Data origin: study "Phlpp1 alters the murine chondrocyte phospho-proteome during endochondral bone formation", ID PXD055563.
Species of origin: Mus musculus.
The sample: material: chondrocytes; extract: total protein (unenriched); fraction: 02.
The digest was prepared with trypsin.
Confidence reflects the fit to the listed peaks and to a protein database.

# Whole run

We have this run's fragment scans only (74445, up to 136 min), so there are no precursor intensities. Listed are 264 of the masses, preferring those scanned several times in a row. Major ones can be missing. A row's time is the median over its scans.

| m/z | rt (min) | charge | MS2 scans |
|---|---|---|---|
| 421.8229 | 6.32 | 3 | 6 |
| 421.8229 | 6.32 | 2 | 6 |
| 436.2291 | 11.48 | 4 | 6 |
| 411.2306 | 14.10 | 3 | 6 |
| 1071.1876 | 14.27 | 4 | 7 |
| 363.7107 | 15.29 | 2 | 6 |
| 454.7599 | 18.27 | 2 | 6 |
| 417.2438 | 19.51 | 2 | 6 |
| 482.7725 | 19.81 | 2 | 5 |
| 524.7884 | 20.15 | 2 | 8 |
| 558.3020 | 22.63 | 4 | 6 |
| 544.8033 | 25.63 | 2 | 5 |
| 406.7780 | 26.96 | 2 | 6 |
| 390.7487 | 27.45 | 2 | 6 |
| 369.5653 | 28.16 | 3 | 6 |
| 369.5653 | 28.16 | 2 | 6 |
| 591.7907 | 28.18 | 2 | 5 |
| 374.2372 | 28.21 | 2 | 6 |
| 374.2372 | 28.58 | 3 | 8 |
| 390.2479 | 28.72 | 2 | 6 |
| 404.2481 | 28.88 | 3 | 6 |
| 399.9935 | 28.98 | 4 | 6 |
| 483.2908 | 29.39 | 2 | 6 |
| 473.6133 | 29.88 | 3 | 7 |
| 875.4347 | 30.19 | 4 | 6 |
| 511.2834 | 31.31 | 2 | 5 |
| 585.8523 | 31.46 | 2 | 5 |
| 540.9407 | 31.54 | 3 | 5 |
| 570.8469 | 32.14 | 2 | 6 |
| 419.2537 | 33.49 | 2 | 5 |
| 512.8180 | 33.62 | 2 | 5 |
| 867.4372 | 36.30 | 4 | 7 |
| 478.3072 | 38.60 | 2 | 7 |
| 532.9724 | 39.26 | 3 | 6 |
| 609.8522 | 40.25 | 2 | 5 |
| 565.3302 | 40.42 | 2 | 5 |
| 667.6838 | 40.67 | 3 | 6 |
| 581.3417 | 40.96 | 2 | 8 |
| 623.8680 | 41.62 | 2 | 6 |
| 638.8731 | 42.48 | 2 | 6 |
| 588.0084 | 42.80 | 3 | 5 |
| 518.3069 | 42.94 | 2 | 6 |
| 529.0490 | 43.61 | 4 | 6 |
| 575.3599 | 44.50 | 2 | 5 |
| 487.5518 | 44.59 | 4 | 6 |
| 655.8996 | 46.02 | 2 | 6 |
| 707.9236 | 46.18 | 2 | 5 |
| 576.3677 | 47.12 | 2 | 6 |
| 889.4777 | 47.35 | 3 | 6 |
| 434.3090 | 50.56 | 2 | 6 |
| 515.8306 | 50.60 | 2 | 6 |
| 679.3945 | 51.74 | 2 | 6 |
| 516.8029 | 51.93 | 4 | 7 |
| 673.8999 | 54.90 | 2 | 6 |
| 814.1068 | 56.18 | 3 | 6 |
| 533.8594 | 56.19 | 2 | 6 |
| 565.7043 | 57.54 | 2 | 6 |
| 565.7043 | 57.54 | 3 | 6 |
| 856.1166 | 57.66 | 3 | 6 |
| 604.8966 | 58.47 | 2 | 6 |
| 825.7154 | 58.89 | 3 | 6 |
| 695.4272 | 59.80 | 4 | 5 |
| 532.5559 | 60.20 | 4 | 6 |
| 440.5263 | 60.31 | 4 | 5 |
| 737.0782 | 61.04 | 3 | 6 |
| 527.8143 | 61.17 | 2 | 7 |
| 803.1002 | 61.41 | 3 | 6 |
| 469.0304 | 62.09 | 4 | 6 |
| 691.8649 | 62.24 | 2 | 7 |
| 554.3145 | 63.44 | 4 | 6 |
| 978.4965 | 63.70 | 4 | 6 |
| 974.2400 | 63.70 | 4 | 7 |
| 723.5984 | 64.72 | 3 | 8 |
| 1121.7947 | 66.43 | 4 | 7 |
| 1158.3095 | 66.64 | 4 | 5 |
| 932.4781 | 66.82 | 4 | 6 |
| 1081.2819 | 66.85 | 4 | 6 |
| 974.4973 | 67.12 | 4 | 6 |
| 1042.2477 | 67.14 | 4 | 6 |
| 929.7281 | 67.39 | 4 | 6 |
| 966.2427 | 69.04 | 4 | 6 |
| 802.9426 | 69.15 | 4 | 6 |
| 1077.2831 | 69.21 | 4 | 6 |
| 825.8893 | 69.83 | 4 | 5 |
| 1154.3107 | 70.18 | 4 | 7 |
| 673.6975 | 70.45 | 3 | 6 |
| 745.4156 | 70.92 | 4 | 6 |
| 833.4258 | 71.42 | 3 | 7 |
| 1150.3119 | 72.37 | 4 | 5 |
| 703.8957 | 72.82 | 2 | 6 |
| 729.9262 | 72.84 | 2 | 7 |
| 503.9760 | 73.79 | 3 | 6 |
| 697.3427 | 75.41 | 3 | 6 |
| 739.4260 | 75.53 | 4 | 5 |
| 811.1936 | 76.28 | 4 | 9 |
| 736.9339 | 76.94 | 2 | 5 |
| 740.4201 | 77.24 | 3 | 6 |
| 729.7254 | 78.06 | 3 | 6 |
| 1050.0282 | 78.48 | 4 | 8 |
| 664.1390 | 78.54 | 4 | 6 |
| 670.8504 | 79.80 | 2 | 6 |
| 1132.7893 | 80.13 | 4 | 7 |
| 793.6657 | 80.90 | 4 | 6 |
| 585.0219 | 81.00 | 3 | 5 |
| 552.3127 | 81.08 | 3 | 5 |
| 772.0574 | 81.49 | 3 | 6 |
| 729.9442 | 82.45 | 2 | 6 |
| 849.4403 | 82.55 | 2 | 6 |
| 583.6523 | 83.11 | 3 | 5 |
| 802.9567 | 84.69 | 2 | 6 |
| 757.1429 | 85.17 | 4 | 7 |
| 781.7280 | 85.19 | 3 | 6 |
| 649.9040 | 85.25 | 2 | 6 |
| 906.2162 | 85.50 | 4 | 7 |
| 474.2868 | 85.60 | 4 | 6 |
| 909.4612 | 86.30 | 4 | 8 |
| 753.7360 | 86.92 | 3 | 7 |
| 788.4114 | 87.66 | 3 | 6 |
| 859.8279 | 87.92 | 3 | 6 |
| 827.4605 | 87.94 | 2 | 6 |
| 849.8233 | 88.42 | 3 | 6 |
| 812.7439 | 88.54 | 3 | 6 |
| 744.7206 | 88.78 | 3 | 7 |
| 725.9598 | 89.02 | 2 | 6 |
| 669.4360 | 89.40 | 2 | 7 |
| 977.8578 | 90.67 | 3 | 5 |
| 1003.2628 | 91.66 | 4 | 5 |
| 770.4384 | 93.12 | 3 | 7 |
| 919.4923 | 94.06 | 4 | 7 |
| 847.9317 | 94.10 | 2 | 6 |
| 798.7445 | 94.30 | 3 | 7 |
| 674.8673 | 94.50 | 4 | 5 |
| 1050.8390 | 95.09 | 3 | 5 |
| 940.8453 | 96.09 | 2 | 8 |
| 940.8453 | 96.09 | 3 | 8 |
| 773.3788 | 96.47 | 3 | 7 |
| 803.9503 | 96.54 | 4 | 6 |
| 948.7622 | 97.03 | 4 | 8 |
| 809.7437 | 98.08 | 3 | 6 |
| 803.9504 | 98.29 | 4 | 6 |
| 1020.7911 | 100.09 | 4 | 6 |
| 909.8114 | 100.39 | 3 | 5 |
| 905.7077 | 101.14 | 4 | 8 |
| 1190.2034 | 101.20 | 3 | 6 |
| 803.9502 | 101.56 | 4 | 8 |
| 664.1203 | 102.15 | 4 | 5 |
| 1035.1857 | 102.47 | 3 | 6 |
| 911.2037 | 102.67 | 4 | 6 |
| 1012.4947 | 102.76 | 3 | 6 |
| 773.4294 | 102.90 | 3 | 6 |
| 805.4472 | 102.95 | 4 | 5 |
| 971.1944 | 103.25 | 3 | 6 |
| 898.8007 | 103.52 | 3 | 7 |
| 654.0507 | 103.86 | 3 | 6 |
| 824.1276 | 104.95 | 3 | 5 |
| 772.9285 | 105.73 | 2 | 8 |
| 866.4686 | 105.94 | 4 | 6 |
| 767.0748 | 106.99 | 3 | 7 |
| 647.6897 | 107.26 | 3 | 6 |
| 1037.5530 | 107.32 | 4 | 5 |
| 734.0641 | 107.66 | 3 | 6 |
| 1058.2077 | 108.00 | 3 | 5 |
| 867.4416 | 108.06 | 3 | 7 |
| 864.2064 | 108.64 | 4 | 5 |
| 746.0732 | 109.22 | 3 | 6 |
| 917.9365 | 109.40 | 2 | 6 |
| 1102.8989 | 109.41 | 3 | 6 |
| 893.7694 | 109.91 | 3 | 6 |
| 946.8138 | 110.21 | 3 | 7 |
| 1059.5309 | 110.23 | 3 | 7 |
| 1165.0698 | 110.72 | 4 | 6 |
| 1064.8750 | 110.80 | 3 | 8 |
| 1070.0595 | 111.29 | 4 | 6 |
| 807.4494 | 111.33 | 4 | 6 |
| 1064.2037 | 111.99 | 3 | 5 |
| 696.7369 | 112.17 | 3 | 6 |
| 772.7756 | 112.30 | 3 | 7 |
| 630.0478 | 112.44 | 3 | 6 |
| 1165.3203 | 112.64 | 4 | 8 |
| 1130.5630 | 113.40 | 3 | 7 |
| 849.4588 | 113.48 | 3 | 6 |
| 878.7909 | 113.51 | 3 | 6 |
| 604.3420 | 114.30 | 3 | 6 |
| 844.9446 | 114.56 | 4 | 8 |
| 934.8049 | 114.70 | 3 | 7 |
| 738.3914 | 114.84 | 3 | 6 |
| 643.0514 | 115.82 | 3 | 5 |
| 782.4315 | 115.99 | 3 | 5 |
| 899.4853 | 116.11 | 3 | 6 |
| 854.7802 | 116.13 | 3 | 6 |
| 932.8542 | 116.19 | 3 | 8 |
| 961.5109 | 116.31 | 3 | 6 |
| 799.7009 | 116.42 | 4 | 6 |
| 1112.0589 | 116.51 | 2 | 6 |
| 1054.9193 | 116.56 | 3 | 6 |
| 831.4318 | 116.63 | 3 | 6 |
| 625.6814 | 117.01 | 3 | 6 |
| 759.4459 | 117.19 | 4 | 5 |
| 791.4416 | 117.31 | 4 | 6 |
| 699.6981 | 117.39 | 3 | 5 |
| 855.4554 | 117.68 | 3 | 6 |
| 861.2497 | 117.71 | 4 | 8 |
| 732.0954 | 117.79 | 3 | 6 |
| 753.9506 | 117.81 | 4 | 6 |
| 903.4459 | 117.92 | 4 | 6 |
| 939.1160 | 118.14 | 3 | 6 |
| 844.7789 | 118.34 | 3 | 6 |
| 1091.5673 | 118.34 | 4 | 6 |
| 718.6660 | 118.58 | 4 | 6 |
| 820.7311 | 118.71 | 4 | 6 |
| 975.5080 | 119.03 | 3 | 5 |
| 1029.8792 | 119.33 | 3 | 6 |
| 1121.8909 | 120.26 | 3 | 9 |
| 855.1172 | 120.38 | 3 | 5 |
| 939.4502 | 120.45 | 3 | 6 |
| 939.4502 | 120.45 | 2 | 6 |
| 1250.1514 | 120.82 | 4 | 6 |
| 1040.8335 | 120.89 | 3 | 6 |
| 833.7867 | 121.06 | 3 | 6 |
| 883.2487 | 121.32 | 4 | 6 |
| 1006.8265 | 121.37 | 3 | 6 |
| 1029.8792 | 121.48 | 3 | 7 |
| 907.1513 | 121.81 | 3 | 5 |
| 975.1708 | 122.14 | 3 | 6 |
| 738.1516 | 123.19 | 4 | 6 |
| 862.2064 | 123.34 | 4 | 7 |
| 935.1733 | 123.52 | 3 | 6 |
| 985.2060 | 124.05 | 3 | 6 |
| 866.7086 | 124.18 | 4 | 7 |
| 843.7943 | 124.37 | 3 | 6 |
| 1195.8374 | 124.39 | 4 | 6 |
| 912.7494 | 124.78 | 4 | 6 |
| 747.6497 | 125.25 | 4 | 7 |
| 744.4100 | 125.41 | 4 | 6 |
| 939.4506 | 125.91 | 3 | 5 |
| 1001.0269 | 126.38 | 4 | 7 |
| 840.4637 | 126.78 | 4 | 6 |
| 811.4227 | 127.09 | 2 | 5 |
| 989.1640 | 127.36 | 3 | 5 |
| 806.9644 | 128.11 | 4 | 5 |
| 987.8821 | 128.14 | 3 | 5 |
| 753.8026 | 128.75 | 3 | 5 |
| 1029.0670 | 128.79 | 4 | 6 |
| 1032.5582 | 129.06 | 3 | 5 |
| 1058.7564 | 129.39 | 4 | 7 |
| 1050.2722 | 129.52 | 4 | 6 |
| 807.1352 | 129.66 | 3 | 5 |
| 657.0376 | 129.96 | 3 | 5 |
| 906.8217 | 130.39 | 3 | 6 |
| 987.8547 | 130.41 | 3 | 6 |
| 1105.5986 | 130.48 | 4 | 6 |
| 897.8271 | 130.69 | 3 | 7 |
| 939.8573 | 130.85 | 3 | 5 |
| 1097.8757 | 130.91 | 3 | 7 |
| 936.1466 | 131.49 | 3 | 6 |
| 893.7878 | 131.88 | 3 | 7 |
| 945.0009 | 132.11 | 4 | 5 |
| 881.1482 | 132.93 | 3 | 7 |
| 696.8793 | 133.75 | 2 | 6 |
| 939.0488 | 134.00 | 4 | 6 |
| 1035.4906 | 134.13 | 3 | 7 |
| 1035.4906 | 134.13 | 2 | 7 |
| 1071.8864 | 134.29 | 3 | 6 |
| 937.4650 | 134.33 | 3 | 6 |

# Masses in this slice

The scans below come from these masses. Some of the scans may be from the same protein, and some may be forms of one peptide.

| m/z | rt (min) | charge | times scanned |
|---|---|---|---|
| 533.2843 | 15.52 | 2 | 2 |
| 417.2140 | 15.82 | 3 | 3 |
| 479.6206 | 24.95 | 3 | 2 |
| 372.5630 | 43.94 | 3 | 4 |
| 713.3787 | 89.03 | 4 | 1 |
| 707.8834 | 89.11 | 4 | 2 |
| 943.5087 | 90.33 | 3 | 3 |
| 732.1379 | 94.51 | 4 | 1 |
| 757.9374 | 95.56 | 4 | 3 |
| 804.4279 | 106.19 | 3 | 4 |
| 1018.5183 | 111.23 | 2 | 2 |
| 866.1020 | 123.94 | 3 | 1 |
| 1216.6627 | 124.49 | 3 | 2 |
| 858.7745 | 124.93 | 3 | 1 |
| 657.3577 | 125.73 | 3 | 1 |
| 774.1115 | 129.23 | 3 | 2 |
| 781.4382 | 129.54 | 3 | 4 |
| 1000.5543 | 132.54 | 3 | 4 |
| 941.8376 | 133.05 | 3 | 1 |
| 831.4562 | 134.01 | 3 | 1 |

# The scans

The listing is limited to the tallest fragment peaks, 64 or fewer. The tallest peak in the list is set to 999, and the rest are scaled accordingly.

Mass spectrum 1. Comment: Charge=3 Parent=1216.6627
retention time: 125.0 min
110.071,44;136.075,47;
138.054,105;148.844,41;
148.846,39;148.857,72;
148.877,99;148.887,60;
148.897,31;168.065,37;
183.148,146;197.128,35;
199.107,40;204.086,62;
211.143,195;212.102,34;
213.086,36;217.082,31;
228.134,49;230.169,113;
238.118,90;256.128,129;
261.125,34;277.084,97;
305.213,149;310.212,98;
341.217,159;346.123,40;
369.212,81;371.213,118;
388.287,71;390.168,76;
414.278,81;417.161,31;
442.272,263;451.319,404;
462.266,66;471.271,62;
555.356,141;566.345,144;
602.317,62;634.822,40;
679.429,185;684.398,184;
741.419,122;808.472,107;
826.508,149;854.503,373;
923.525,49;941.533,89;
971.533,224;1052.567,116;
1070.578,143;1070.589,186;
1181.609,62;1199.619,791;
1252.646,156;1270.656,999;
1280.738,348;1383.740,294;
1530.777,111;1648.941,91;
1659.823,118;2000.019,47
Peak assignments:
451.32,y1 +K[TMTpro]
566.35,y2 +D
679.43,y3 +L
808.47,y4 +E
971.53,y5 +Y
1280.74,y8 +PIV
1648.94,y12
442.27,b1 +[TMTpro]-H
555.36,b2 +L
684.40,b3 +E
741.42,b4 +G
371.21,b4++
854.50,b5 +L
941.53,b6 +S
471.27,b6++
1070.58,b7 +E
1199.62,b8 +E
1270.66,b9 +A
1383.74,b10 +I
1530.78,b11 +M[Oxidation]
1659.82,b12 +E
2000.02,b15 +LNL
923.53,b6-H2O
462.27,b6-H2O++
1052.57,b7-H2O
1181.61,b8-H2O
1252.65,b9-H2O
414.28,a1
826.51,a5
183.15,int. LP-CO
199.11,int. PT
211.14,int. LP
217.08,int. SE
228.13,int. LN
238.12,int. PTG-H2O
256.13,int. PTG
261.13,int. IM[Oxidation]
277.08,int. M[Oxidation]E
310.21,int. PIV
341.22,int. LNL
346.12,int. SEE
369.21,int. LPTG
390.17,int. IM[Oxidation]E
417.16,int. SEEA
602.32,int. PIVYE
110.07,imm(H)
136.08,imm(Y)
305.21,cleaved tag
Peptide matches:
1. [TMTpro]-HLEGLSEEAIM[Oxidation]ELNLPTGIPIVYELDK[TMTpro] [almost certain, 99%]
Source protein: Phosphoglycerate mutase 1 (Pgam1, Q9DBJ1)

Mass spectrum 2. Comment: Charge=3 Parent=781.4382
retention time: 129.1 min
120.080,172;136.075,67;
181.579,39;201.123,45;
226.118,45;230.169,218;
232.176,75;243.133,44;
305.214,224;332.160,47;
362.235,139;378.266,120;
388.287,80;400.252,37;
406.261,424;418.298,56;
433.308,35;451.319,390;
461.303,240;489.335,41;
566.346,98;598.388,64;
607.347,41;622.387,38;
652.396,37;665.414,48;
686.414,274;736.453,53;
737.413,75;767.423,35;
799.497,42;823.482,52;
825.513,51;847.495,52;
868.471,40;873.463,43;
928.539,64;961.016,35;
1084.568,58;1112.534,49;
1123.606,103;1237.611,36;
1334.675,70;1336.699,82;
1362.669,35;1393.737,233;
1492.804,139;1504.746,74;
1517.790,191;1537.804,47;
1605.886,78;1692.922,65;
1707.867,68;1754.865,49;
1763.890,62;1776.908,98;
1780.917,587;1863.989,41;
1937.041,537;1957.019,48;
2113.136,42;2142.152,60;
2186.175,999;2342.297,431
Peak assignments:
451.32,y1 +K[TMTpro]
598.39,y2 +F
825.51,y4 +LN
1123.61,y6 +FE[Cation:Na]
1393.74,y9 +GNV
1492.80,y10 +V
1605.89,y11 +L
1692.92,y12 +S
1937.04,y14 +PF
406.26,b1 +[TMTpro]-T
737.41,b4 +PFS
1517.79,b11
433.31,y1-H2O
378.27,a1
622.39,a3
2342.30,prec
332.16,int. PFS
120.08,imm(F)
305.21,cleaved tag
Peptide matches:
1. [TMTpro]-TPFSLVGNVFELNFK[TMTpro], carrying a sodium ion in place of a proton (+21.982 Da) at an undetermined site [highly likely, 90%]
Source protein: Dolichyl-diphosphooligosaccharide--protein glycosyltransferase subunit 2 (Rpn2, Q9DBG6)

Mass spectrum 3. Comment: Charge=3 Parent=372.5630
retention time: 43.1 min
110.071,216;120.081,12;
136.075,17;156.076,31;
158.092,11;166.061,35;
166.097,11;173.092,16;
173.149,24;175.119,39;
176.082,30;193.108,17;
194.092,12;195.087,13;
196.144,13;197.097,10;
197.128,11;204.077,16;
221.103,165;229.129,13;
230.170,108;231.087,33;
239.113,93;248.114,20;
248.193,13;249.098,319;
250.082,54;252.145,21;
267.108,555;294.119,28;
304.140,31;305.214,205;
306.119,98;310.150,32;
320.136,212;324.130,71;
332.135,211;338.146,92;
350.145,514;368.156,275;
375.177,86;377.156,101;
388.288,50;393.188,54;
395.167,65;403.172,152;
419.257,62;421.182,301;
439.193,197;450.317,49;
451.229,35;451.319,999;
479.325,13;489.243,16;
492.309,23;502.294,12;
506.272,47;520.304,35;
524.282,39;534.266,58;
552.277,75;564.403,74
Peak assignments:
451.32,y1 +K[TMTpro]
564.40,y2 +L
267.11,b2 +EH
368.16,b3 +T
439.19,b4 +A
552.28,b5 +L
249.10,b2-H2O
350.15,b3-H2O
421.18,b4-H2O
534.27,b5-H2O
239.11,a2
524.28,a5
173.09,int. TA
310.15,int. HTA
110.07,imm(H)
305.21,cleaved tag
Peptide matches:
1. EHTALLK[TMTpro] [almost certain, 98%]
Source protein: Large ribosomal subunit protein eL33 (Rpl35a, O55142)

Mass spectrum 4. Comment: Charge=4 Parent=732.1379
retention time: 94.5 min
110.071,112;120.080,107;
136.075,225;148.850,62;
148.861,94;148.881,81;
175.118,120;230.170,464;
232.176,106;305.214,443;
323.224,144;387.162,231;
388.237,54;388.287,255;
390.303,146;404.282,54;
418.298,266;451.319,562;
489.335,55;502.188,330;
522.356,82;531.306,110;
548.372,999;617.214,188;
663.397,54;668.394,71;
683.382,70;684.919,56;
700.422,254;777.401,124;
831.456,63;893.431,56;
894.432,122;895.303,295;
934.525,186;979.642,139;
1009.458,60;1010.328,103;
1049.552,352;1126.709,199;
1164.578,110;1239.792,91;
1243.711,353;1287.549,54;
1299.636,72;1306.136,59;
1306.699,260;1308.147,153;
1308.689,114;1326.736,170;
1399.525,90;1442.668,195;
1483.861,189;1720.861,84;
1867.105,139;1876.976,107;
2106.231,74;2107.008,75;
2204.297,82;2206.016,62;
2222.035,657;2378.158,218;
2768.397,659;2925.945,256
Peak assignments:
451.32,y1 +K[TMTpro]
548.37,y2 +P
663.40,y3 +D
934.53,y5 +RD
1049.55,y6 +D
1164.58,y7 +D
1442.67,y9 +YD
418.30,b1 +[TMTpro]-L
979.64,b3 +K[TMTpro]E
1126.71,b4 +F
1239.79,b5 +L
684.92,b6++ +E
1483.86,b7 +D
1876.98,b10 +YDD
2378.16,b14
390.30,a1
387.16,int. DDR
502.19,int. DDDR
120.08,imm(F)
136.08,imm(Y)
305.21,cleaved tag
Peptide matches:
1. [TMTpro]-LK[TMTpro]EFLEDYDDDRDDPK[TMTpro] [almost certain, 99%]
Source protein: RNA-binding protein 25 (Rbm25, B2RY56)

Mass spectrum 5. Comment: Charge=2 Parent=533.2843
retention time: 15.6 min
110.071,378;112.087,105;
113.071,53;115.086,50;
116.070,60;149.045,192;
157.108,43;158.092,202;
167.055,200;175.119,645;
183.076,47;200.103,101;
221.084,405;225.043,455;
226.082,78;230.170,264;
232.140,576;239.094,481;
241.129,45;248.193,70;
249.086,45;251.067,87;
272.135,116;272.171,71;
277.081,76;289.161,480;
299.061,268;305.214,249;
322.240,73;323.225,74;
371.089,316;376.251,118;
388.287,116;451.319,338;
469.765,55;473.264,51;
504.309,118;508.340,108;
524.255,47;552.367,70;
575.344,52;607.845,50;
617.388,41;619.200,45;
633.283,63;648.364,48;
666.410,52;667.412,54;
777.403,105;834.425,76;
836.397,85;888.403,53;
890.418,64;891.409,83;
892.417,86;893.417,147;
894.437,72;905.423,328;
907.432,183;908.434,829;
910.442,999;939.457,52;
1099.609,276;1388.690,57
Peak assignments:
175.12,y1 +R
289.16,y2 +N
376.25,b1 +[TMTpro]-A
504.31,b2 +Q
575.34,b3 +A
777.40,b5 +SD
157.11,y1-H2O
158.09,y1-NH3
272.14,y2-NH3
112.09,imm(R-NH3)
305.21,cleaved tag
Peptide matches:
1. [TMTpro]-AQASDNR [highly likely, 95%]
Source protein: Phosphatidylinositol 3-kinase regulatory subunit beta (Pik3r2, O08908)

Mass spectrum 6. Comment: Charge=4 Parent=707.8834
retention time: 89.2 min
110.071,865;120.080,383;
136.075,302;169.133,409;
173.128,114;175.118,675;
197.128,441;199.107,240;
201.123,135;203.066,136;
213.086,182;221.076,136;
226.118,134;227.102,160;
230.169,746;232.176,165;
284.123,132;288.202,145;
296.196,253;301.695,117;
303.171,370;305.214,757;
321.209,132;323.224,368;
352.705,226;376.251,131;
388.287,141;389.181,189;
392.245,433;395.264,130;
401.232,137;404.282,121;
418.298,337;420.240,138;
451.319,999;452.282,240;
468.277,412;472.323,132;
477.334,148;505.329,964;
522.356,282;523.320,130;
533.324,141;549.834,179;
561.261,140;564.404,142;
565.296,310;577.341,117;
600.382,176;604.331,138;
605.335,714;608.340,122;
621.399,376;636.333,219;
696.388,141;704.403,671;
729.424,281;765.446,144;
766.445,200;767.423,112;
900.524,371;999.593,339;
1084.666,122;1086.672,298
Peak assignments:
175.12,y1 +R
288.20,y2 +L
472.32,y4 +AI
600.38,y5 +Q
729.42,y6 +E
468.28,b1 +[TMTpro]-Y
605.34,b2 +H
303.17,b2++
704.40,b3 +V
352.71,b3++
401.23,b4++ +P
900.52,b5 +V
999.59,b6 +V
549.83,b7++ +V
420.24,y7-H2O++
577.34,a2
284.12,int. PEG
296.20,int. VPV
395.26,int. VPVV
110.07,imm(H)
136.08,imm(Y)
305.21,cleaved tag
Peptide matches:
1. [TMTpro]-YHVPVVVVPEGSTSDTQEQAILR [almost certain, 99%]
Source protein: Dolichyl-diphosphooligosaccharide--protein glycosyltransferase subunit 2 (Rpn2, Q9DBG6)

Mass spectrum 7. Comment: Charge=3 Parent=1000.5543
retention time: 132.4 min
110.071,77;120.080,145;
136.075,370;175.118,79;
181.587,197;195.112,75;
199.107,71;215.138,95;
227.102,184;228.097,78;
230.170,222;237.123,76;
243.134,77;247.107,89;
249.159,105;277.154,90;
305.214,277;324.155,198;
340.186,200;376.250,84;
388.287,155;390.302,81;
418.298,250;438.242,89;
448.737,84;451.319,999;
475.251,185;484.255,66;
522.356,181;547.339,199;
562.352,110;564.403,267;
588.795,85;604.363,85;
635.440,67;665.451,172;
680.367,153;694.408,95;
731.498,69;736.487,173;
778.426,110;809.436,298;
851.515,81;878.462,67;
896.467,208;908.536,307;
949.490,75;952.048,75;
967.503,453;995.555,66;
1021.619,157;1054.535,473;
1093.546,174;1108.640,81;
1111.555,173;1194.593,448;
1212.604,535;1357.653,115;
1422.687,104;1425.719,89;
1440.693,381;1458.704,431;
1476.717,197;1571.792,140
Peak assignments:
451.32,y1 +K[TMTpro]
564.40,y2 +L
665.45,y3 +T
736.49,y4 +A
851.52,y5 +D
908.54,y6 +G
1021.62,y7 +I
418.30,b1 +[TMTpro]-I
547.34,b2 +E
694.41,b3 +F
809.44,b4 +D
896.47,b5 +S
967.50,b6 +A
1054.54,b7 +S
1111.56,b8 +G
1212.60,b9 +T
1476.72,b11 +YT
878.46,b5-H2O
949.49,b6-H2O
1093.55,b8-H2O
1194.59,b9-H2O
1357.65,b10-H2O
1458.70,b11-H2O
1571.79,b12-H2O
390.30,a1
215.14,int. TL
249.16,int. LY-CO
277.15,int. LY
120.08,imm(F)
136.08,imm(Y)
305.21,cleaved tag
Peptide matches:
1. [TMTpro]-IEFDSASGTYTLYLIIGDATLK[TMTpro] [almost certain, 99%]
Source protein: Dolichyl-diphosphooligosaccharide--protein glycosyltransferase subunit 2 (Rpn2, Q9DBG6)

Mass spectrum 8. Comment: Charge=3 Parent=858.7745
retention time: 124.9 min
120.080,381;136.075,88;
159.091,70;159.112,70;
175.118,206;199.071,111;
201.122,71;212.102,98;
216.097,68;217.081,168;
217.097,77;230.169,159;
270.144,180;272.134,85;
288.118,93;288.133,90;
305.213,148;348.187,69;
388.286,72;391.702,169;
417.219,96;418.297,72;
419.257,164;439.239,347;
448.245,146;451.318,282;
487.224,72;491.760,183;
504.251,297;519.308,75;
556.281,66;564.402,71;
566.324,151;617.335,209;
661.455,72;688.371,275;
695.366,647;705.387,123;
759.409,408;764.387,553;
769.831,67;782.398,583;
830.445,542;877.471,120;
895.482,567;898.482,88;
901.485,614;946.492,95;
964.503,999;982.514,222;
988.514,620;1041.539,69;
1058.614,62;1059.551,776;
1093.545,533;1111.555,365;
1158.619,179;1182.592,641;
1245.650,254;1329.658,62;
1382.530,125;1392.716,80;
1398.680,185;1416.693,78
Peak assignments:
175.12,y1 +R
417.22,y3 +QN
504.25,y4 +S
617.34,y5 +L
688.37,y6 +A
759.41,y7 +A
830.45,y8 +A
901.49,y9 +A
988.51,y10 +S
1059.55,y11 +A
1158.62,y12 +V
1245.65,y13 +S
1392.72,y14 +F
419.26,b1 +[TMTpro]-N
566.32,b2 +F
695.37,b3 +E
782.40,b4 +S
895.48,b5 +L
982.51,b6 +S
1111.56,b7 +E
1182.59,b8 +A
1329.66,b9 +F
1416.69,b10 +S
272.13,y2-NH3
487.22,y4-NH3
1041.54,y11-H2O
764.39,b4-H2O
877.47,b5-H2O
964.50,b6-H2O
1093.55,b7-H2O
1398.68,b10-H2O
199.07,int. ES-H2O
201.12,int. SL
216.10,int. SQ
217.08,int. ES
288.12,int. SEA
120.08,imm(F)
305.21,cleaved tag
Peptide matches:
1. [TMTpro]-NFESLSEAFSVASAAAALSQNR [almost certain, 99%]
Source protein: Dolichyl-diphosphooligosaccharide--protein glycosyltransferase subunit 2 (Rpn2, Q9DBG6)

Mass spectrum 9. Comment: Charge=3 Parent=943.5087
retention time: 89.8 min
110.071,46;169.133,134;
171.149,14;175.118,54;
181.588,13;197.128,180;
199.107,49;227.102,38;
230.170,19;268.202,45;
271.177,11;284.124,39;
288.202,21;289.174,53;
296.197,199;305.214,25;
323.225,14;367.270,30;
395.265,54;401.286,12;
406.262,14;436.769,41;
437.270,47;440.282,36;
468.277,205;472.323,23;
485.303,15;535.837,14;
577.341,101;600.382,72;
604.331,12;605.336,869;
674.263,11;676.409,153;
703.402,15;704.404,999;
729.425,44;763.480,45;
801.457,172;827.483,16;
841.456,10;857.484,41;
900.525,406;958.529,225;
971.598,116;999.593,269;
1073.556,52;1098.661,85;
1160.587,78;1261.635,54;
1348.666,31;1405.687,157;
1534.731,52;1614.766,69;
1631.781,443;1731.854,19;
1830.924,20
Same neutral mass as scan 6, in a different charge state. Recurring here: that scan's b3, b5, b6, y1, y2, y4, y5 and y6.
Peak assignments:
175.12,y1 +R
288.20,y2 +L
401.29,y3 +I
472.32,y4 +A
600.38,y5 +Q
729.43,y6 +E
857.48,y7 +Q
958.53,y8 +T
1073.56,y9 +D
1160.59,y10 +S
1261.64,y11 +T
1348.67,y12 +S
1405.69,y13 +G
1534.73,y14 +E
1631.78,y15 +P
468.28,b1 +[TMTpro]-Y
605.34,b2 +H
704.40,b3 +V
801.46,b4 +P
900.53,b5 +V
999.59,b6 +V
1098.66,b7 +V
271.18,y2-NH3
1614.77,y15-NH3
440.28,a1
577.34,a2
676.41,a3
971.60,a6
169.13,int. VP-CO
197.13,int. VP
199.11,int. PE-CO
227.10,int. PE
284.12,int. PEG
296.20,int. VPV
395.27,int. VPVV
110.07,imm(H)
305.21,cleaved tag
Peptide matches:
1. [TMTpro]-YHVPVVVVPEGSTSDTQEQAILR [almost certain, 99%]
Source protein: Dolichyl-diphosphooligosaccharide--protein glycosyltransferase subunit 2 (Rpn2, Q9DBG6)

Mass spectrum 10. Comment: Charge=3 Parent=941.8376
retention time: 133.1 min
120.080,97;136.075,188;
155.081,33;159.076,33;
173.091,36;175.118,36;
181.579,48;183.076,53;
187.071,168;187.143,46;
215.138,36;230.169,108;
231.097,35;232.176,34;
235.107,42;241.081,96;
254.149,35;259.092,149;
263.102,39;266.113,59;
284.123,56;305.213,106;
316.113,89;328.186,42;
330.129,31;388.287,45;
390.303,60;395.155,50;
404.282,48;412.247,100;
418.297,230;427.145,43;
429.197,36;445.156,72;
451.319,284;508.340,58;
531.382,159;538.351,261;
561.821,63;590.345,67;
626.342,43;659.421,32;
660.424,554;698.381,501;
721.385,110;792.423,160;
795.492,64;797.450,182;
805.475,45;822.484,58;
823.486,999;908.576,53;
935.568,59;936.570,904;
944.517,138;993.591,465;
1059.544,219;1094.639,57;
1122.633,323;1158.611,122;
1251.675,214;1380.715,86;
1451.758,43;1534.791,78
Peak assignments:
451.32,y1 +K[TMTpro]
538.35,y2 +S
698.38,y3 +C[Carbamidomethyl]
797.45,y4 +V
944.52,y5 +F
1059.54,y6 +D
1158.61,y7 +V
418.30,b1 +[TMTpro]-I
531.38,b2 +I
660.42,b3 +E
823.49,b4 +Y
936.57,b5 +I
993.59,b6 +G
1122.63,b7 +E
1251.68,b8 +E
1380.72,b9 +E
1451.76,b10 +A
805.48,b4-H2O
1534.79,b11-H2O
390.30,a1
795.49,a4
908.58,a5
1094.64,a7
155.08,int. AT-H2O
159.08,int. GE-CO
173.09,int. AT
187.07,int. GE
187.14,int. TL-CO
215.14,int. TL
231.10,int. EE-CO
235.11,int. DF-CO
241.08,int. EE-H2O
259.09,int. EE
263.10,int. DF
316.11,int. GEE
328.19,int. LVD
330.13,int. EEA
429.20,int. IGEE
445.16,int. GEEE
120.08,imm(F)
136.08,imm(Y)
305.21,cleaved tag
Peptide matches:
1. [TMTpro]-IIEYIGEEEATLVDFVC[Carbamidomethyl]SK[TMTpro] [almost certain, 99%]
Source protein: RNA-binding protein 25 (Rbm25, B2RY56)

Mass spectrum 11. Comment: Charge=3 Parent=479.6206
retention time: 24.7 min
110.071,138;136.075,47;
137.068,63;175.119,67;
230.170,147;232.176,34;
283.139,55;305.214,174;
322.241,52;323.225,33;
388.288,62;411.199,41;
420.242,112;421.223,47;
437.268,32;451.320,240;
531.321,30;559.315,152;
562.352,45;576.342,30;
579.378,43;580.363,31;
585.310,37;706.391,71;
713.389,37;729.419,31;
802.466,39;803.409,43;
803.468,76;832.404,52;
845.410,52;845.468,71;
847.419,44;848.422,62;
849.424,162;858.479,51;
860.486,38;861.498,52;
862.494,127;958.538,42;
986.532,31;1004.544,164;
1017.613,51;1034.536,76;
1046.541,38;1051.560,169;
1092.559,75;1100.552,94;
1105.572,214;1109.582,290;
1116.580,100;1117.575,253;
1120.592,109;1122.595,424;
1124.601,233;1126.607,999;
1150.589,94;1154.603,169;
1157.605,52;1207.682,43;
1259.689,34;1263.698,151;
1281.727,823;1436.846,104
Peak assignments:
451.32,y1 +K[TMTpro]
579.38,y2 +Q
1017.61,y6
420.24,b1 +[TMTpro]-D
576.34,b2 +R
858.48,b5 +PGQ
986.53,b6 +Q
562.35,y2-NH3
559.32,b2-NH3
713.39,b4-NH3
421.22,b5-NH3++
958.54,a6
1436.85,prec
305.21,cleaved tag
Peptide matches:
1. [TMTpro]-DRPGQQK[TMTpro] [highly likely, 90%]
Source protein: Ncbp2 antisense 2 (head to head) (Ncbp2as2, A0A0J9YTR2)

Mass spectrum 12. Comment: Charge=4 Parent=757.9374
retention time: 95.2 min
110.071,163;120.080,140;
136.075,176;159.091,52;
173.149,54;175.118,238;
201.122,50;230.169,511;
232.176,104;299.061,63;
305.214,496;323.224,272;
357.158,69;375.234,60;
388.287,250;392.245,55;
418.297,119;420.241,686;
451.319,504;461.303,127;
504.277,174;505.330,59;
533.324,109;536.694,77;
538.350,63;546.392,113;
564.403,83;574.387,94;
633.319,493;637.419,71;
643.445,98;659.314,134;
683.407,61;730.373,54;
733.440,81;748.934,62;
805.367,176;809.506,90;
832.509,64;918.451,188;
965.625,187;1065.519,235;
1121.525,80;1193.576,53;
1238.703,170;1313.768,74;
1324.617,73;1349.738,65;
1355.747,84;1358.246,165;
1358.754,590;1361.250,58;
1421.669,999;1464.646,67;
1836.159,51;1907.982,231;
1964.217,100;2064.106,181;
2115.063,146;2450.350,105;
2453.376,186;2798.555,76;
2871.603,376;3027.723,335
Peak assignments:
175.12,y1 +R
375.23,y3 +TV
504.28,y4 +E
633.32,y5 +E
805.37,y7 +GD
918.45,y8 +L
1065.52,y9 +F
1193.58,y10 +Q
1324.62,y11 +M
1421.67,y12 +P
2064.11,y15 +PIK[TMTpro]
420.24,b1 +[TMTpro]-N[Deamidated]
533.32,b2 +L
965.63,b3 +K[TMTpro]
536.69,b6+++ +PIK[TMTpro]
1836.16,b8 +PM
1964.22,b9 +Q
392.25,a1
505.33,a2
357.16,int. PMQ
643.45,int. LK[TMTpro]P
120.08,imm(F)
305.21,cleaved tag
Peptide matches:
1. [TMTpro]-N[Deamidated]LK[TMTpro]PIK[TMTpro]PMQFLGDEETVR [almost certain, 99%]
Source protein: Phosphoglycerate mutase 1 (Pgam1, Q9DBJ1)

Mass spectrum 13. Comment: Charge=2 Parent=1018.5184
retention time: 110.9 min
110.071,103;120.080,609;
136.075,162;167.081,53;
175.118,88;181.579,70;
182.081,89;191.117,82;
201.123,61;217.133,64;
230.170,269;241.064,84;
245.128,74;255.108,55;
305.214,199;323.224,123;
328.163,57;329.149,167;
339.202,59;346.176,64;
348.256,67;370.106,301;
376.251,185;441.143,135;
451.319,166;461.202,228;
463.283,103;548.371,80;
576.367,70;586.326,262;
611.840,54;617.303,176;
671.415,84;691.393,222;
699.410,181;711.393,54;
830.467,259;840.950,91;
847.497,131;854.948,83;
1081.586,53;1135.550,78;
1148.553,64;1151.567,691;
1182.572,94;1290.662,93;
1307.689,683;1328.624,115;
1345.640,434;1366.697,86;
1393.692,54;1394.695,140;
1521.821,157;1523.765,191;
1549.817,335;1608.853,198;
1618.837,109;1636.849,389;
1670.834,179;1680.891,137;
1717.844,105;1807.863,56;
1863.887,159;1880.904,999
Peak assignments:
182.08,y1 +Y
329.15,y2 +F
1345.64,y11
376.25,b1 +[TMTpro]-A
463.28,b2 +S
576.37,b3 +L
691.39,b4 +D
847.50,b5 +R
1307.69,b9
1549.82,b11 +LE
1636.85,b12 +S
1328.62,y11-NH3
830.47,b5-NH3
1290.66,b9-NH3
1618.84,b12-H2O
348.26,a1
548.37,a3
1521.82,a11
1608.85,a12
328.16,int. PFT-H2O
346.18,int. PFT
461.20,int. PFTD
120.08,imm(F)
136.08,imm(Y)
305.21,cleaved tag
Peptide matches:
1. [TMTpro]-ASLDRPFTDLESAFY [almost certain, 99%]
Source protein: Dolichyl-diphosphooligosaccharide--protein glycosyltransferase subunit 2 (Rpn2, Q9DBG6)

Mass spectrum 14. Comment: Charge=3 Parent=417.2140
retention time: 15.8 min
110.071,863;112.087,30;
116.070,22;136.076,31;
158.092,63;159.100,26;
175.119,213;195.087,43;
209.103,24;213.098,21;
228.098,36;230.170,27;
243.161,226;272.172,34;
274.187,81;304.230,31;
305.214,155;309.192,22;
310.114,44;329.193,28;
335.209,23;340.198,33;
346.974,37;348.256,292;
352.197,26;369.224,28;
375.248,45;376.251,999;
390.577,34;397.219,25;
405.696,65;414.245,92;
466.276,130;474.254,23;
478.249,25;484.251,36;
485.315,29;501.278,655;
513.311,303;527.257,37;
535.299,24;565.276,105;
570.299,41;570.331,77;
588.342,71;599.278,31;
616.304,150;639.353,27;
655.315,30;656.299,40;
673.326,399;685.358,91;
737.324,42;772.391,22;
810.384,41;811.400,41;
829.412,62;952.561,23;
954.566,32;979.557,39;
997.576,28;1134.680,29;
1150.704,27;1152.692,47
Peak assignments:
175.12,y1 +R
274.19,y2 +V
478.25,y4 +GM[Oxidation]
565.28,y5 +S
737.32,y7 +GN[Deamidated]
376.25,b1 +[TMTpro]-A
513.31,b2 +H
570.33,b3 +G
685.36,b4 +N[Deamidated]
772.39,b5 +S
829.41,b6 +G
158.09,y1-NH3
414.25,y4-CH4SO
501.28,y5-CH4SO
616.30,y6-CH4SO
673.33,y7-CH4SO
810.38,y8-CH4SO
811.40,b6-H2O
348.26,a1
485.32,a2
195.09,int. HG
310.11,int. HGN[Deamidated]
110.07,imm(H)
112.09,imm(R-NH3)
305.21,cleaved tag
Peptide matches:
1. [TMTpro]-AHGN[Deamidated]SGM[Oxidation]VR [almost certain, 99%]
Source protein: Large ribosomal subunit protein eL33 (Rpl35a, O55142)

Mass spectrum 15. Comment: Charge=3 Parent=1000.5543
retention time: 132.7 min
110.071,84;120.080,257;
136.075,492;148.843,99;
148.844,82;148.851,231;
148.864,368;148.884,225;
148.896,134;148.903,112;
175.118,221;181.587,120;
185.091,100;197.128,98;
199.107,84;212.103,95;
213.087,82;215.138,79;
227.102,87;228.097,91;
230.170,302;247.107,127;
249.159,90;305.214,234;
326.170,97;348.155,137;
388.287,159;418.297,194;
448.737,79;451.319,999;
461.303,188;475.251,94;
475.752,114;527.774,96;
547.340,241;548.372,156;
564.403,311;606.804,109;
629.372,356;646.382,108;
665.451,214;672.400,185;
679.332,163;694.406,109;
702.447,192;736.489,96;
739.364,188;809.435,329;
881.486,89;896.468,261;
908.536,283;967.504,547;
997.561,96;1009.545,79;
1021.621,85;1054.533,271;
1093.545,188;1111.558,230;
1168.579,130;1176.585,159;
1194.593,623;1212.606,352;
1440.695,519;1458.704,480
The same precursor as scan 7 and at about the same time. Recurring here: that scan's b8, b9, y1, y2, y3, y4, y6 and y7.
Peak assignments:
451.32,y1 +K[TMTpro]
564.40,y2 +L
665.45,y3 +T
736.49,y4 +A
908.54,y6 +GD
1021.62,y7 +I
418.30,b1 +[TMTpro]-I
547.34,b2 +E
694.41,b3 +F
809.44,b4 +D
896.47,b5 +S
967.50,b6 +A
1054.53,b7 +S
1111.56,b8 +G
1212.61,b9 +T
1093.55,b8-H2O
1194.59,b9-H2O
1458.70,b11-H2O
197.13,int. TL-H2O
215.14,int. TL
120.08,imm(F)
136.08,imm(Y)
305.21,cleaved tag
Peptide matches:
1. [TMTpro]-IEFDSASGTYTLYLIIGDATLK[TMTpro] [almost certain, 99%]
Source protein: Dolichyl-diphosphooligosaccharide--protein glycosyltransferase subunit 2 (Rpn2, Q9DBG6)

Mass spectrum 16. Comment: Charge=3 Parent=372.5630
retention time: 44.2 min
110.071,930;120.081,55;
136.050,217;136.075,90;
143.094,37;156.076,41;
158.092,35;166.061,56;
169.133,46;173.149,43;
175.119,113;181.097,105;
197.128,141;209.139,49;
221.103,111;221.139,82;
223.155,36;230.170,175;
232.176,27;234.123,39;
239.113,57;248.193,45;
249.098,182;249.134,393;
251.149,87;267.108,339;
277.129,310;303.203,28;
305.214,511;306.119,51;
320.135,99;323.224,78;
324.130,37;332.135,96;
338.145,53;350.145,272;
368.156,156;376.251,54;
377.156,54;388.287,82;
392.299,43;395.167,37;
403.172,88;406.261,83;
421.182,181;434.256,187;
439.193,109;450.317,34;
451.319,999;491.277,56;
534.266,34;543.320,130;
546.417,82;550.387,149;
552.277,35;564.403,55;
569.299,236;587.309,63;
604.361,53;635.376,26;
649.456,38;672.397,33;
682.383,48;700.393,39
The same precursor as scan 3. Recurring here: that scan's b2, b3, b4, b5, y1 and y2.
Peak assignments:
451.32,y1 +K[TMTpro]
564.40,y2 +L
267.11,b2 +EH
368.16,b3 +T
439.19,b4 +A
552.28,b5 +L
249.10,b2-H2O
350.15,b3-H2O
421.18,b4-H2O
534.27,b5-H2O
239.11,a2
110.07,imm(H)
305.21,cleaved tag
Peptide matches:
1. EHTALLK[TMTpro] [almost certain, 98%]
Source protein: Large ribosomal subunit protein eL33 (Rpl35a, O55142)

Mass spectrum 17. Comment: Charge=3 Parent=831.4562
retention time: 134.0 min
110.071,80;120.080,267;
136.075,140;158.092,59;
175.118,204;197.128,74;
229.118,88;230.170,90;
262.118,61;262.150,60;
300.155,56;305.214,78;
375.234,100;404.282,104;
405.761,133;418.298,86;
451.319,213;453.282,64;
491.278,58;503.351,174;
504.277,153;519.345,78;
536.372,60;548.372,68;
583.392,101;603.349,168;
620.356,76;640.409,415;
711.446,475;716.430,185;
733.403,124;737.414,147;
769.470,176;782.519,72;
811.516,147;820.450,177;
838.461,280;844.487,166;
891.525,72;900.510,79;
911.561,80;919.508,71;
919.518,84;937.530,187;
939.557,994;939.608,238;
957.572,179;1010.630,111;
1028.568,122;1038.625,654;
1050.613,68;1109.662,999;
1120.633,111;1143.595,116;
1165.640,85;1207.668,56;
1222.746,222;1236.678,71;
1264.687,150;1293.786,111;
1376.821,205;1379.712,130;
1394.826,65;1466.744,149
Peak assignments:
175.12,y1 +R
583.39,y5
769.47,y6 +W
900.51,y7 +M
1028.57,y8 +Q
1143.60,y9 +D
519.35,b2 +[TMTpro]-TL
737.41,b3 +W[Dioxidation]
838.46,b4 +T
937.53,b5 +V
1050.61,b6 +L
1165.64,b7 +D
1236.68,b8 +A
158.09,y1-NH3
453.28,y4-NH3
820.45,b4-H2O
919.52,b5-H2O
305.21,cleaved tag
Peptide matches:
1. [TMTpro]-TLW[Dioxidation]TVLDAIDQMWLPVVR [highly likely, 90%]
Source protein: Phosphoglycerate mutase 1 (Pgam1, Q9DBJ1)

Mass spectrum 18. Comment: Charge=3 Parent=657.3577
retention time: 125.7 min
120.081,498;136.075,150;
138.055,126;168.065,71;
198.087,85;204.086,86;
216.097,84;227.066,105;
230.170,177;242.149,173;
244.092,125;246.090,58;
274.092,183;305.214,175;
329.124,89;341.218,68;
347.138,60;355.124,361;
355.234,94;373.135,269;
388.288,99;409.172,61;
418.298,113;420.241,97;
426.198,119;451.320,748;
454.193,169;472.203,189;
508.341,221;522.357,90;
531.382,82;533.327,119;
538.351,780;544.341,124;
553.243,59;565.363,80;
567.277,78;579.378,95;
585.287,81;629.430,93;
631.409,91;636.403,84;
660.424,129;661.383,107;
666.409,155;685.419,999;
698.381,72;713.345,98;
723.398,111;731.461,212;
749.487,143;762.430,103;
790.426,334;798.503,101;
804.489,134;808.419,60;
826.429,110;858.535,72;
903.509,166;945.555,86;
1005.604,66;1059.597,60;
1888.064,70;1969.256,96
Peak assignments:
451.32,y1 +K[TMTpro]
538.35,y2 +S
685.42,y3 +F
798.50,y4 +I
373.14,b3 +EDQ
472.20,b4 +V
585.29,b5 +I
713.35,b6 +Q
826.43,b7 +L
227.07,b2-H2O
355.12,b3-H2O
454.19,b4-H2O
567.28,b5-H2O
808.42,b7-H2O
198.09,int. NT-H2O
216.10,int. NT
242.15,int. IQ
244.09,int. DQ
246.09,int. MN
341.22,int. QVI
347.14,int. MNT
355.23,int. IQL
120.08,imm(F)
305.21,cleaved tag
Peptide matches:
1. EDQVIQLMNTIFSK[TMTpro] [almost certain, 99%]
Source protein: Dolichyl-diphosphooligosaccharide--protein glycosyltransferase subunit 2 (Rpn2, Q9DBG6)

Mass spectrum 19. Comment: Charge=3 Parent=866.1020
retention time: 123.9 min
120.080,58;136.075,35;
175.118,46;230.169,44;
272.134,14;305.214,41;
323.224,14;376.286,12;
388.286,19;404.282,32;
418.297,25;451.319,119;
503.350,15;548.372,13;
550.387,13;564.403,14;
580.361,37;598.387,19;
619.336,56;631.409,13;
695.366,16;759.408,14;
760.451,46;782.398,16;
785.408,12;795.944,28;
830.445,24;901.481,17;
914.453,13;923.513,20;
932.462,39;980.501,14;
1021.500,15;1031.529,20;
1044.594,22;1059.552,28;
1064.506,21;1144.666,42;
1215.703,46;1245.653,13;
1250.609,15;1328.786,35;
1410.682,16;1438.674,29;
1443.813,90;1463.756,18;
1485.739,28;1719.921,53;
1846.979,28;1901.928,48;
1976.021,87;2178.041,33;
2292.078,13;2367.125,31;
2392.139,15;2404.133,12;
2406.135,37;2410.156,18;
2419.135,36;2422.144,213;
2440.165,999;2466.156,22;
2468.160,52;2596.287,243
Against scan 8, the neutral mass is about 21.98 Da heavier. Recurring here: scan 8's b3, b4, y1, y7, y8, y9, y11 and y13. Shifted by that mass: scan 8's b10 to 1438.67.
Peak assignments:
175.12,y1 +R
759.41,y7
830.45,y8 +A
901.48,y9 +A
1059.55,y11 +AS
1245.65,y13 +SV
1463.76,y15 +AF
1901.93,y19
2178.04,y21 +FE
695.37,b3 +[TMTpro]-NFE
782.40,b4 +S
1438.67,b10
272.13,y2-NH3
1410.68,a10
2596.29,prec
120.08,imm(F)
305.21,cleaved tag
Peptide matches:
1. [TMTpro]-NFESLSEAFSVASAAAALSQNR, carrying a sodium ion in place of a proton (+21.982 Da) at an undetermined site [more likely than not, 75%]
2. none of these [less likely, 25%]
Source protein: Dolichyl-diphosphooligosaccharide--protein glycosyltransferase subunit 2 (Rpn2, Q9DBG6), if the peptide is right

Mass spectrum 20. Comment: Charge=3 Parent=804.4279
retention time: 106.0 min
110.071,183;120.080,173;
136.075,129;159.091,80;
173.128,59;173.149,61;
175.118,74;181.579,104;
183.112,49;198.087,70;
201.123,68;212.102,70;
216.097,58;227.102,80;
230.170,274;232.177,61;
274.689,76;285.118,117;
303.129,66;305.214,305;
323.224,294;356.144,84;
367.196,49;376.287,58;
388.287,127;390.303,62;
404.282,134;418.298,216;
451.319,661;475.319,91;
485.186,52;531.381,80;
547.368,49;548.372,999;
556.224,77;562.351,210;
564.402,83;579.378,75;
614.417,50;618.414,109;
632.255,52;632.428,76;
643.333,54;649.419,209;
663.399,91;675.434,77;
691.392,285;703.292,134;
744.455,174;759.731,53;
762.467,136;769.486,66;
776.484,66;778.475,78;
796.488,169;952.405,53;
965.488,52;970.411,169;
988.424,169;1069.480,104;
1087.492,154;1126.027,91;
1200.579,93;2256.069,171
Peak assignments:
451.32,y1 +K[TMTpro]
548.37,y2 +P
274.69,y2++
649.42,y3 +T
796.49,y4 +F
632.26,b5
703.29,b6 +A
988.42,b9 +PST
1087.49,b10 +V
1200.58,b11 +L
778.48,y4-H2O
970.41,b9-H2O
1069.48,b10-H2O
285.12,int. SQS-H2O
303.13,int. SQS
356.14,int. PEE
485.19,int. PEEE
556.22,int. PEEEA
120.08,imm(F)
305.21,cleaved tag
Peptide matches:
1. FPEEEAPSTVLSQSLFTPK[TMTpro] [almost certain, 99%]
Source protein: Dolichyl-diphosphooligosaccharide--protein glycosyltransferase subunit 2 (Rpn2, Q9DBG6)

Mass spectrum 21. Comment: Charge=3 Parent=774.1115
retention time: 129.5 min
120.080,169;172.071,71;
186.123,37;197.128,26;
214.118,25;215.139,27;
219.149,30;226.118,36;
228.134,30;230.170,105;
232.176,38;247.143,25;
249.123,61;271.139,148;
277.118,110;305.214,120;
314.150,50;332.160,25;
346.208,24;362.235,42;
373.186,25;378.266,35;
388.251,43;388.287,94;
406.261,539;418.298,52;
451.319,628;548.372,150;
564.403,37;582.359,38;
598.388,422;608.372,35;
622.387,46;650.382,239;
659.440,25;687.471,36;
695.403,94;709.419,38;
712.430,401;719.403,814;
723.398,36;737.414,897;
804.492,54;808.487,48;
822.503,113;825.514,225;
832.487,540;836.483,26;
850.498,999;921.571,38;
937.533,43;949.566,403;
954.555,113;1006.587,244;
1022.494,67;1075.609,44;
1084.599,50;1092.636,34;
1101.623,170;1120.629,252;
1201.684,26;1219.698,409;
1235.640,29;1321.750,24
Relative to scan 2, this peptide measures about 21.98 Da lighter. Shared peaks include scan 2's b1, b4, y1, y2 and y4. Moved by the same mass: that scan's y6 to 1101.62.
Peak assignments:
451.32,y1 +K[TMTpro]
598.39,y2 +F
712.43,y3 +N
825.51,y4 +L
954.56,y5 +E
1101.62,y6 +F
406.26,b1 +[TMTpro]-T
650.38,b3 +PF
737.41,b4 +S
850.50,b5 +L
949.57,b6 +V
1006.59,b7 +G
1120.63,b8 +N
1219.70,b9 +V
695.40,y3-NH3
808.49,y4-NH3
937.53,y5-NH3
1084.60,y6-NH3
719.40,b4-H2O
832.49,b5-H2O
1201.68,b9-H2O
378.27,a1
622.39,a3
709.42,a4
822.50,a5
921.57,a6
1092.64,a8
172.07,int. GN
186.12,int. NV-CO
214.12,int. NV
219.15,int. VF-CO
228.13,int. LN
247.14,int. VF
249.12,int. FE-CO
271.14,int. VGN
277.12,int. FE
314.15,int. PFS-H2O
332.16,int. PFS
120.08,imm(F)
305.21,cleaved tag
Peptide matches:
1. [TMTpro]-TPFSLVGNVFELNFK[TMTpro] [almost certain, 99%]
Source protein: Dolichyl-diphosphooligosaccharide--protein glycosyltransferase subunit 2 (Rpn2, Q9DBG6)

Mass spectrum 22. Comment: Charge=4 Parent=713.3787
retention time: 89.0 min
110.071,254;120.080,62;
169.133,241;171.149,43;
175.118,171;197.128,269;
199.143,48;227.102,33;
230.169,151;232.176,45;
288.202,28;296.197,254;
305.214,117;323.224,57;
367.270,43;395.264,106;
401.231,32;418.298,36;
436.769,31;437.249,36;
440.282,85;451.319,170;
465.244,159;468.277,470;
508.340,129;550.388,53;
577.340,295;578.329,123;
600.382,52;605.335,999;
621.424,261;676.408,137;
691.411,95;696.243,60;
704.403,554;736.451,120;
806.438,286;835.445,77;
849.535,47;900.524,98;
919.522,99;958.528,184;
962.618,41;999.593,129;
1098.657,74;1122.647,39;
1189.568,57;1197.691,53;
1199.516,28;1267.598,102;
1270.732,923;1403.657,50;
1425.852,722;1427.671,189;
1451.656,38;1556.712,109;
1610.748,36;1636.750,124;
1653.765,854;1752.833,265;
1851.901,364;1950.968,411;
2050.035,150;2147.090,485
Against scan 6, this peptide measures about 21.98 Da heavier. Recurring here: scan 6's b2, b3, b4++, b5, b6, y1, y2 and y5.
Peak assignments:
175.12,y1 +R
288.20,y2 +L
600.38,y5 +QAI
958.53,y8 +TQE
1427.67,y13
1556.71,y14 +E
1653.77,y15 +P
1752.83,y16 +V
1851.90,y17 +V
1950.97,y18 +V
2050.04,y19 +V
2147.09,y20 +P
468.28,b1 +[TMTpro]-Y
605.34,b2 +H
704.40,b3 +V
401.23,b4++ +P
900.52,b5 +V
999.59,b6 +V
1098.66,b7 +V
1636.75,y15-NH3
440.28,a1
577.34,a2
676.41,a3
169.13,int. VP-CO
171.15,int. VV-CO
197.13,int. VP
199.14,int. VV
227.10,int. PE
296.20,int. VPV
395.26,int. VPVV
110.07,imm(H)
305.21,cleaved tag
Peptide matches:
1. [TMTpro]-YHVPVVVVPEGSTSDTQEQAILR with a sodium ion in place of a proton (+21.982 Da); the site is not settled [highly likely, 90%]
Source protein: Dolichyl-diphosphooligosaccharide--protein glycosyltransferase subunit 2 (Rpn2, Q9DBG6)

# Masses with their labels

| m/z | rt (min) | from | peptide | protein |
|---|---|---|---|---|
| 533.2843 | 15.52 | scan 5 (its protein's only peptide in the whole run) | [TMTpro]-AQASDNR | Pik3r2 (rests on one peptide) |
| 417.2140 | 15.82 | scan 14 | [TMTpro]-AHGN[Deamidated]SGM[Oxidation]VR | Rpl35a |
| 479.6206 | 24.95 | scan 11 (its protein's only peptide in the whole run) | [TMTpro]-DRPGQQK[TMTpro] | Ncbp2as2 (rests on one peptide) |
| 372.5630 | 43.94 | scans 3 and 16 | EHTALLK[TMTpro] | Rpl35a |
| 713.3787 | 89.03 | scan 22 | [TMTpro]-YHVPVVVVPEGSTSDTQEQAILR and a sodium ion in place of a proton (+21.982 Da), position not fixed by the fragments | Rpn2 |
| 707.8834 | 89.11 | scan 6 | [TMTpro]-YHVPVVVVPEGSTSDTQEQAILR | Rpn2 |
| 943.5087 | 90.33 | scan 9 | [TMTpro]-YHVPVVVVPEGSTSDTQEQAILR | Rpn2 |
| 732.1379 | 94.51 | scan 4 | [TMTpro]-LK[TMTpro]EFLEDYDDDRDDPK[TMTpro] | Rbm25 |
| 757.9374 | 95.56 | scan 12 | [TMTpro]-N[Deamidated]LK[TMTpro]PIK[TMTpro]PMQFLGDEETVR | Pgam1 |
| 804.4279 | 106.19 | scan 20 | FPEEEAPSTVLSQSLFTPK[TMTpro] | Rpn2 |
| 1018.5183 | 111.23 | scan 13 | [TMTpro]-ASLDRPFTDLESAFY | Rpn2 |
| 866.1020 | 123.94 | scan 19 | [TMTpro]-NFESLSEAFSVASAAAALSQNR and a sodium ion in place of a proton (+21.982 Da), position not fixed by the fragments (uncertain) | Rpn2, if the peptide is right |
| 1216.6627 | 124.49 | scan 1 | [TMTpro]-HLEGLSEEAIM[Oxidation]ELNLPTGIPIVYELDK[TMTpro] | Pgam1 |
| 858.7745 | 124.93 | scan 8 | [TMTpro]-NFESLSEAFSVASAAAALSQNR | Rpn2 |
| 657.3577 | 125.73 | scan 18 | EDQVIQLMNTIFSK[TMTpro] | Rpn2 |
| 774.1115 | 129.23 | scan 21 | [TMTpro]-TPFSLVGNVFELNFK[TMTpro] | Rpn2 |
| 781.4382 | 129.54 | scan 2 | [TMTpro]-TPFSLVGNVFELNFK[TMTpro], carrying a sodium ion in place of a proton (+21.982 Da) at an undetermined site | Rpn2 |
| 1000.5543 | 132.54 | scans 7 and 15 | [TMTpro]-IEFDSASGTYTLYLIIGDATLK[TMTpro] | Rpn2 |
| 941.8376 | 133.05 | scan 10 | [TMTpro]-IIEYIGEEEATLVDFVC[Carbamidomethyl]SK[TMTpro] | Rbm25 |
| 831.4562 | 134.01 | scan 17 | [TMTpro]-TLW[Dioxidation]TVLDAIDQMWLPVVR | Pgam1 |

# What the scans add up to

- Scans 1, 12 and 17: 3 peptides of Phosphoglycerate mutase 1 (Pgam1, Q9DBJ1). These scans cover residues 66-83 and 196-240 of its 254 residues.
- Scans 2, 6, 7, 8, 9, 13, 15, 18, 20, 21 and 22: 7 peptides of Dolichyl-diphosphooligosaccharide--protein glycosyltransferase subunit 2 (Rpn2, Q9DBG6). These scans cover residues 39-53, 230-243, 245-289, 323-337, 470-491 and 505-523 of its 631 residues. Scan 19 may belong here too.
- Scans 3, 14 and 16: 2 peptides of Large ribosomal subunit protein eL33 (Rpl35a, O55142). These scans cover residues 23-29 and 77-85 of its 110 residues.
- Scans 4 and 10: 2 peptides of RNA-binding protein 25 (Rbm25, B2RY56). These scans cover residues 491-506 and 774-792 of its 838 residues.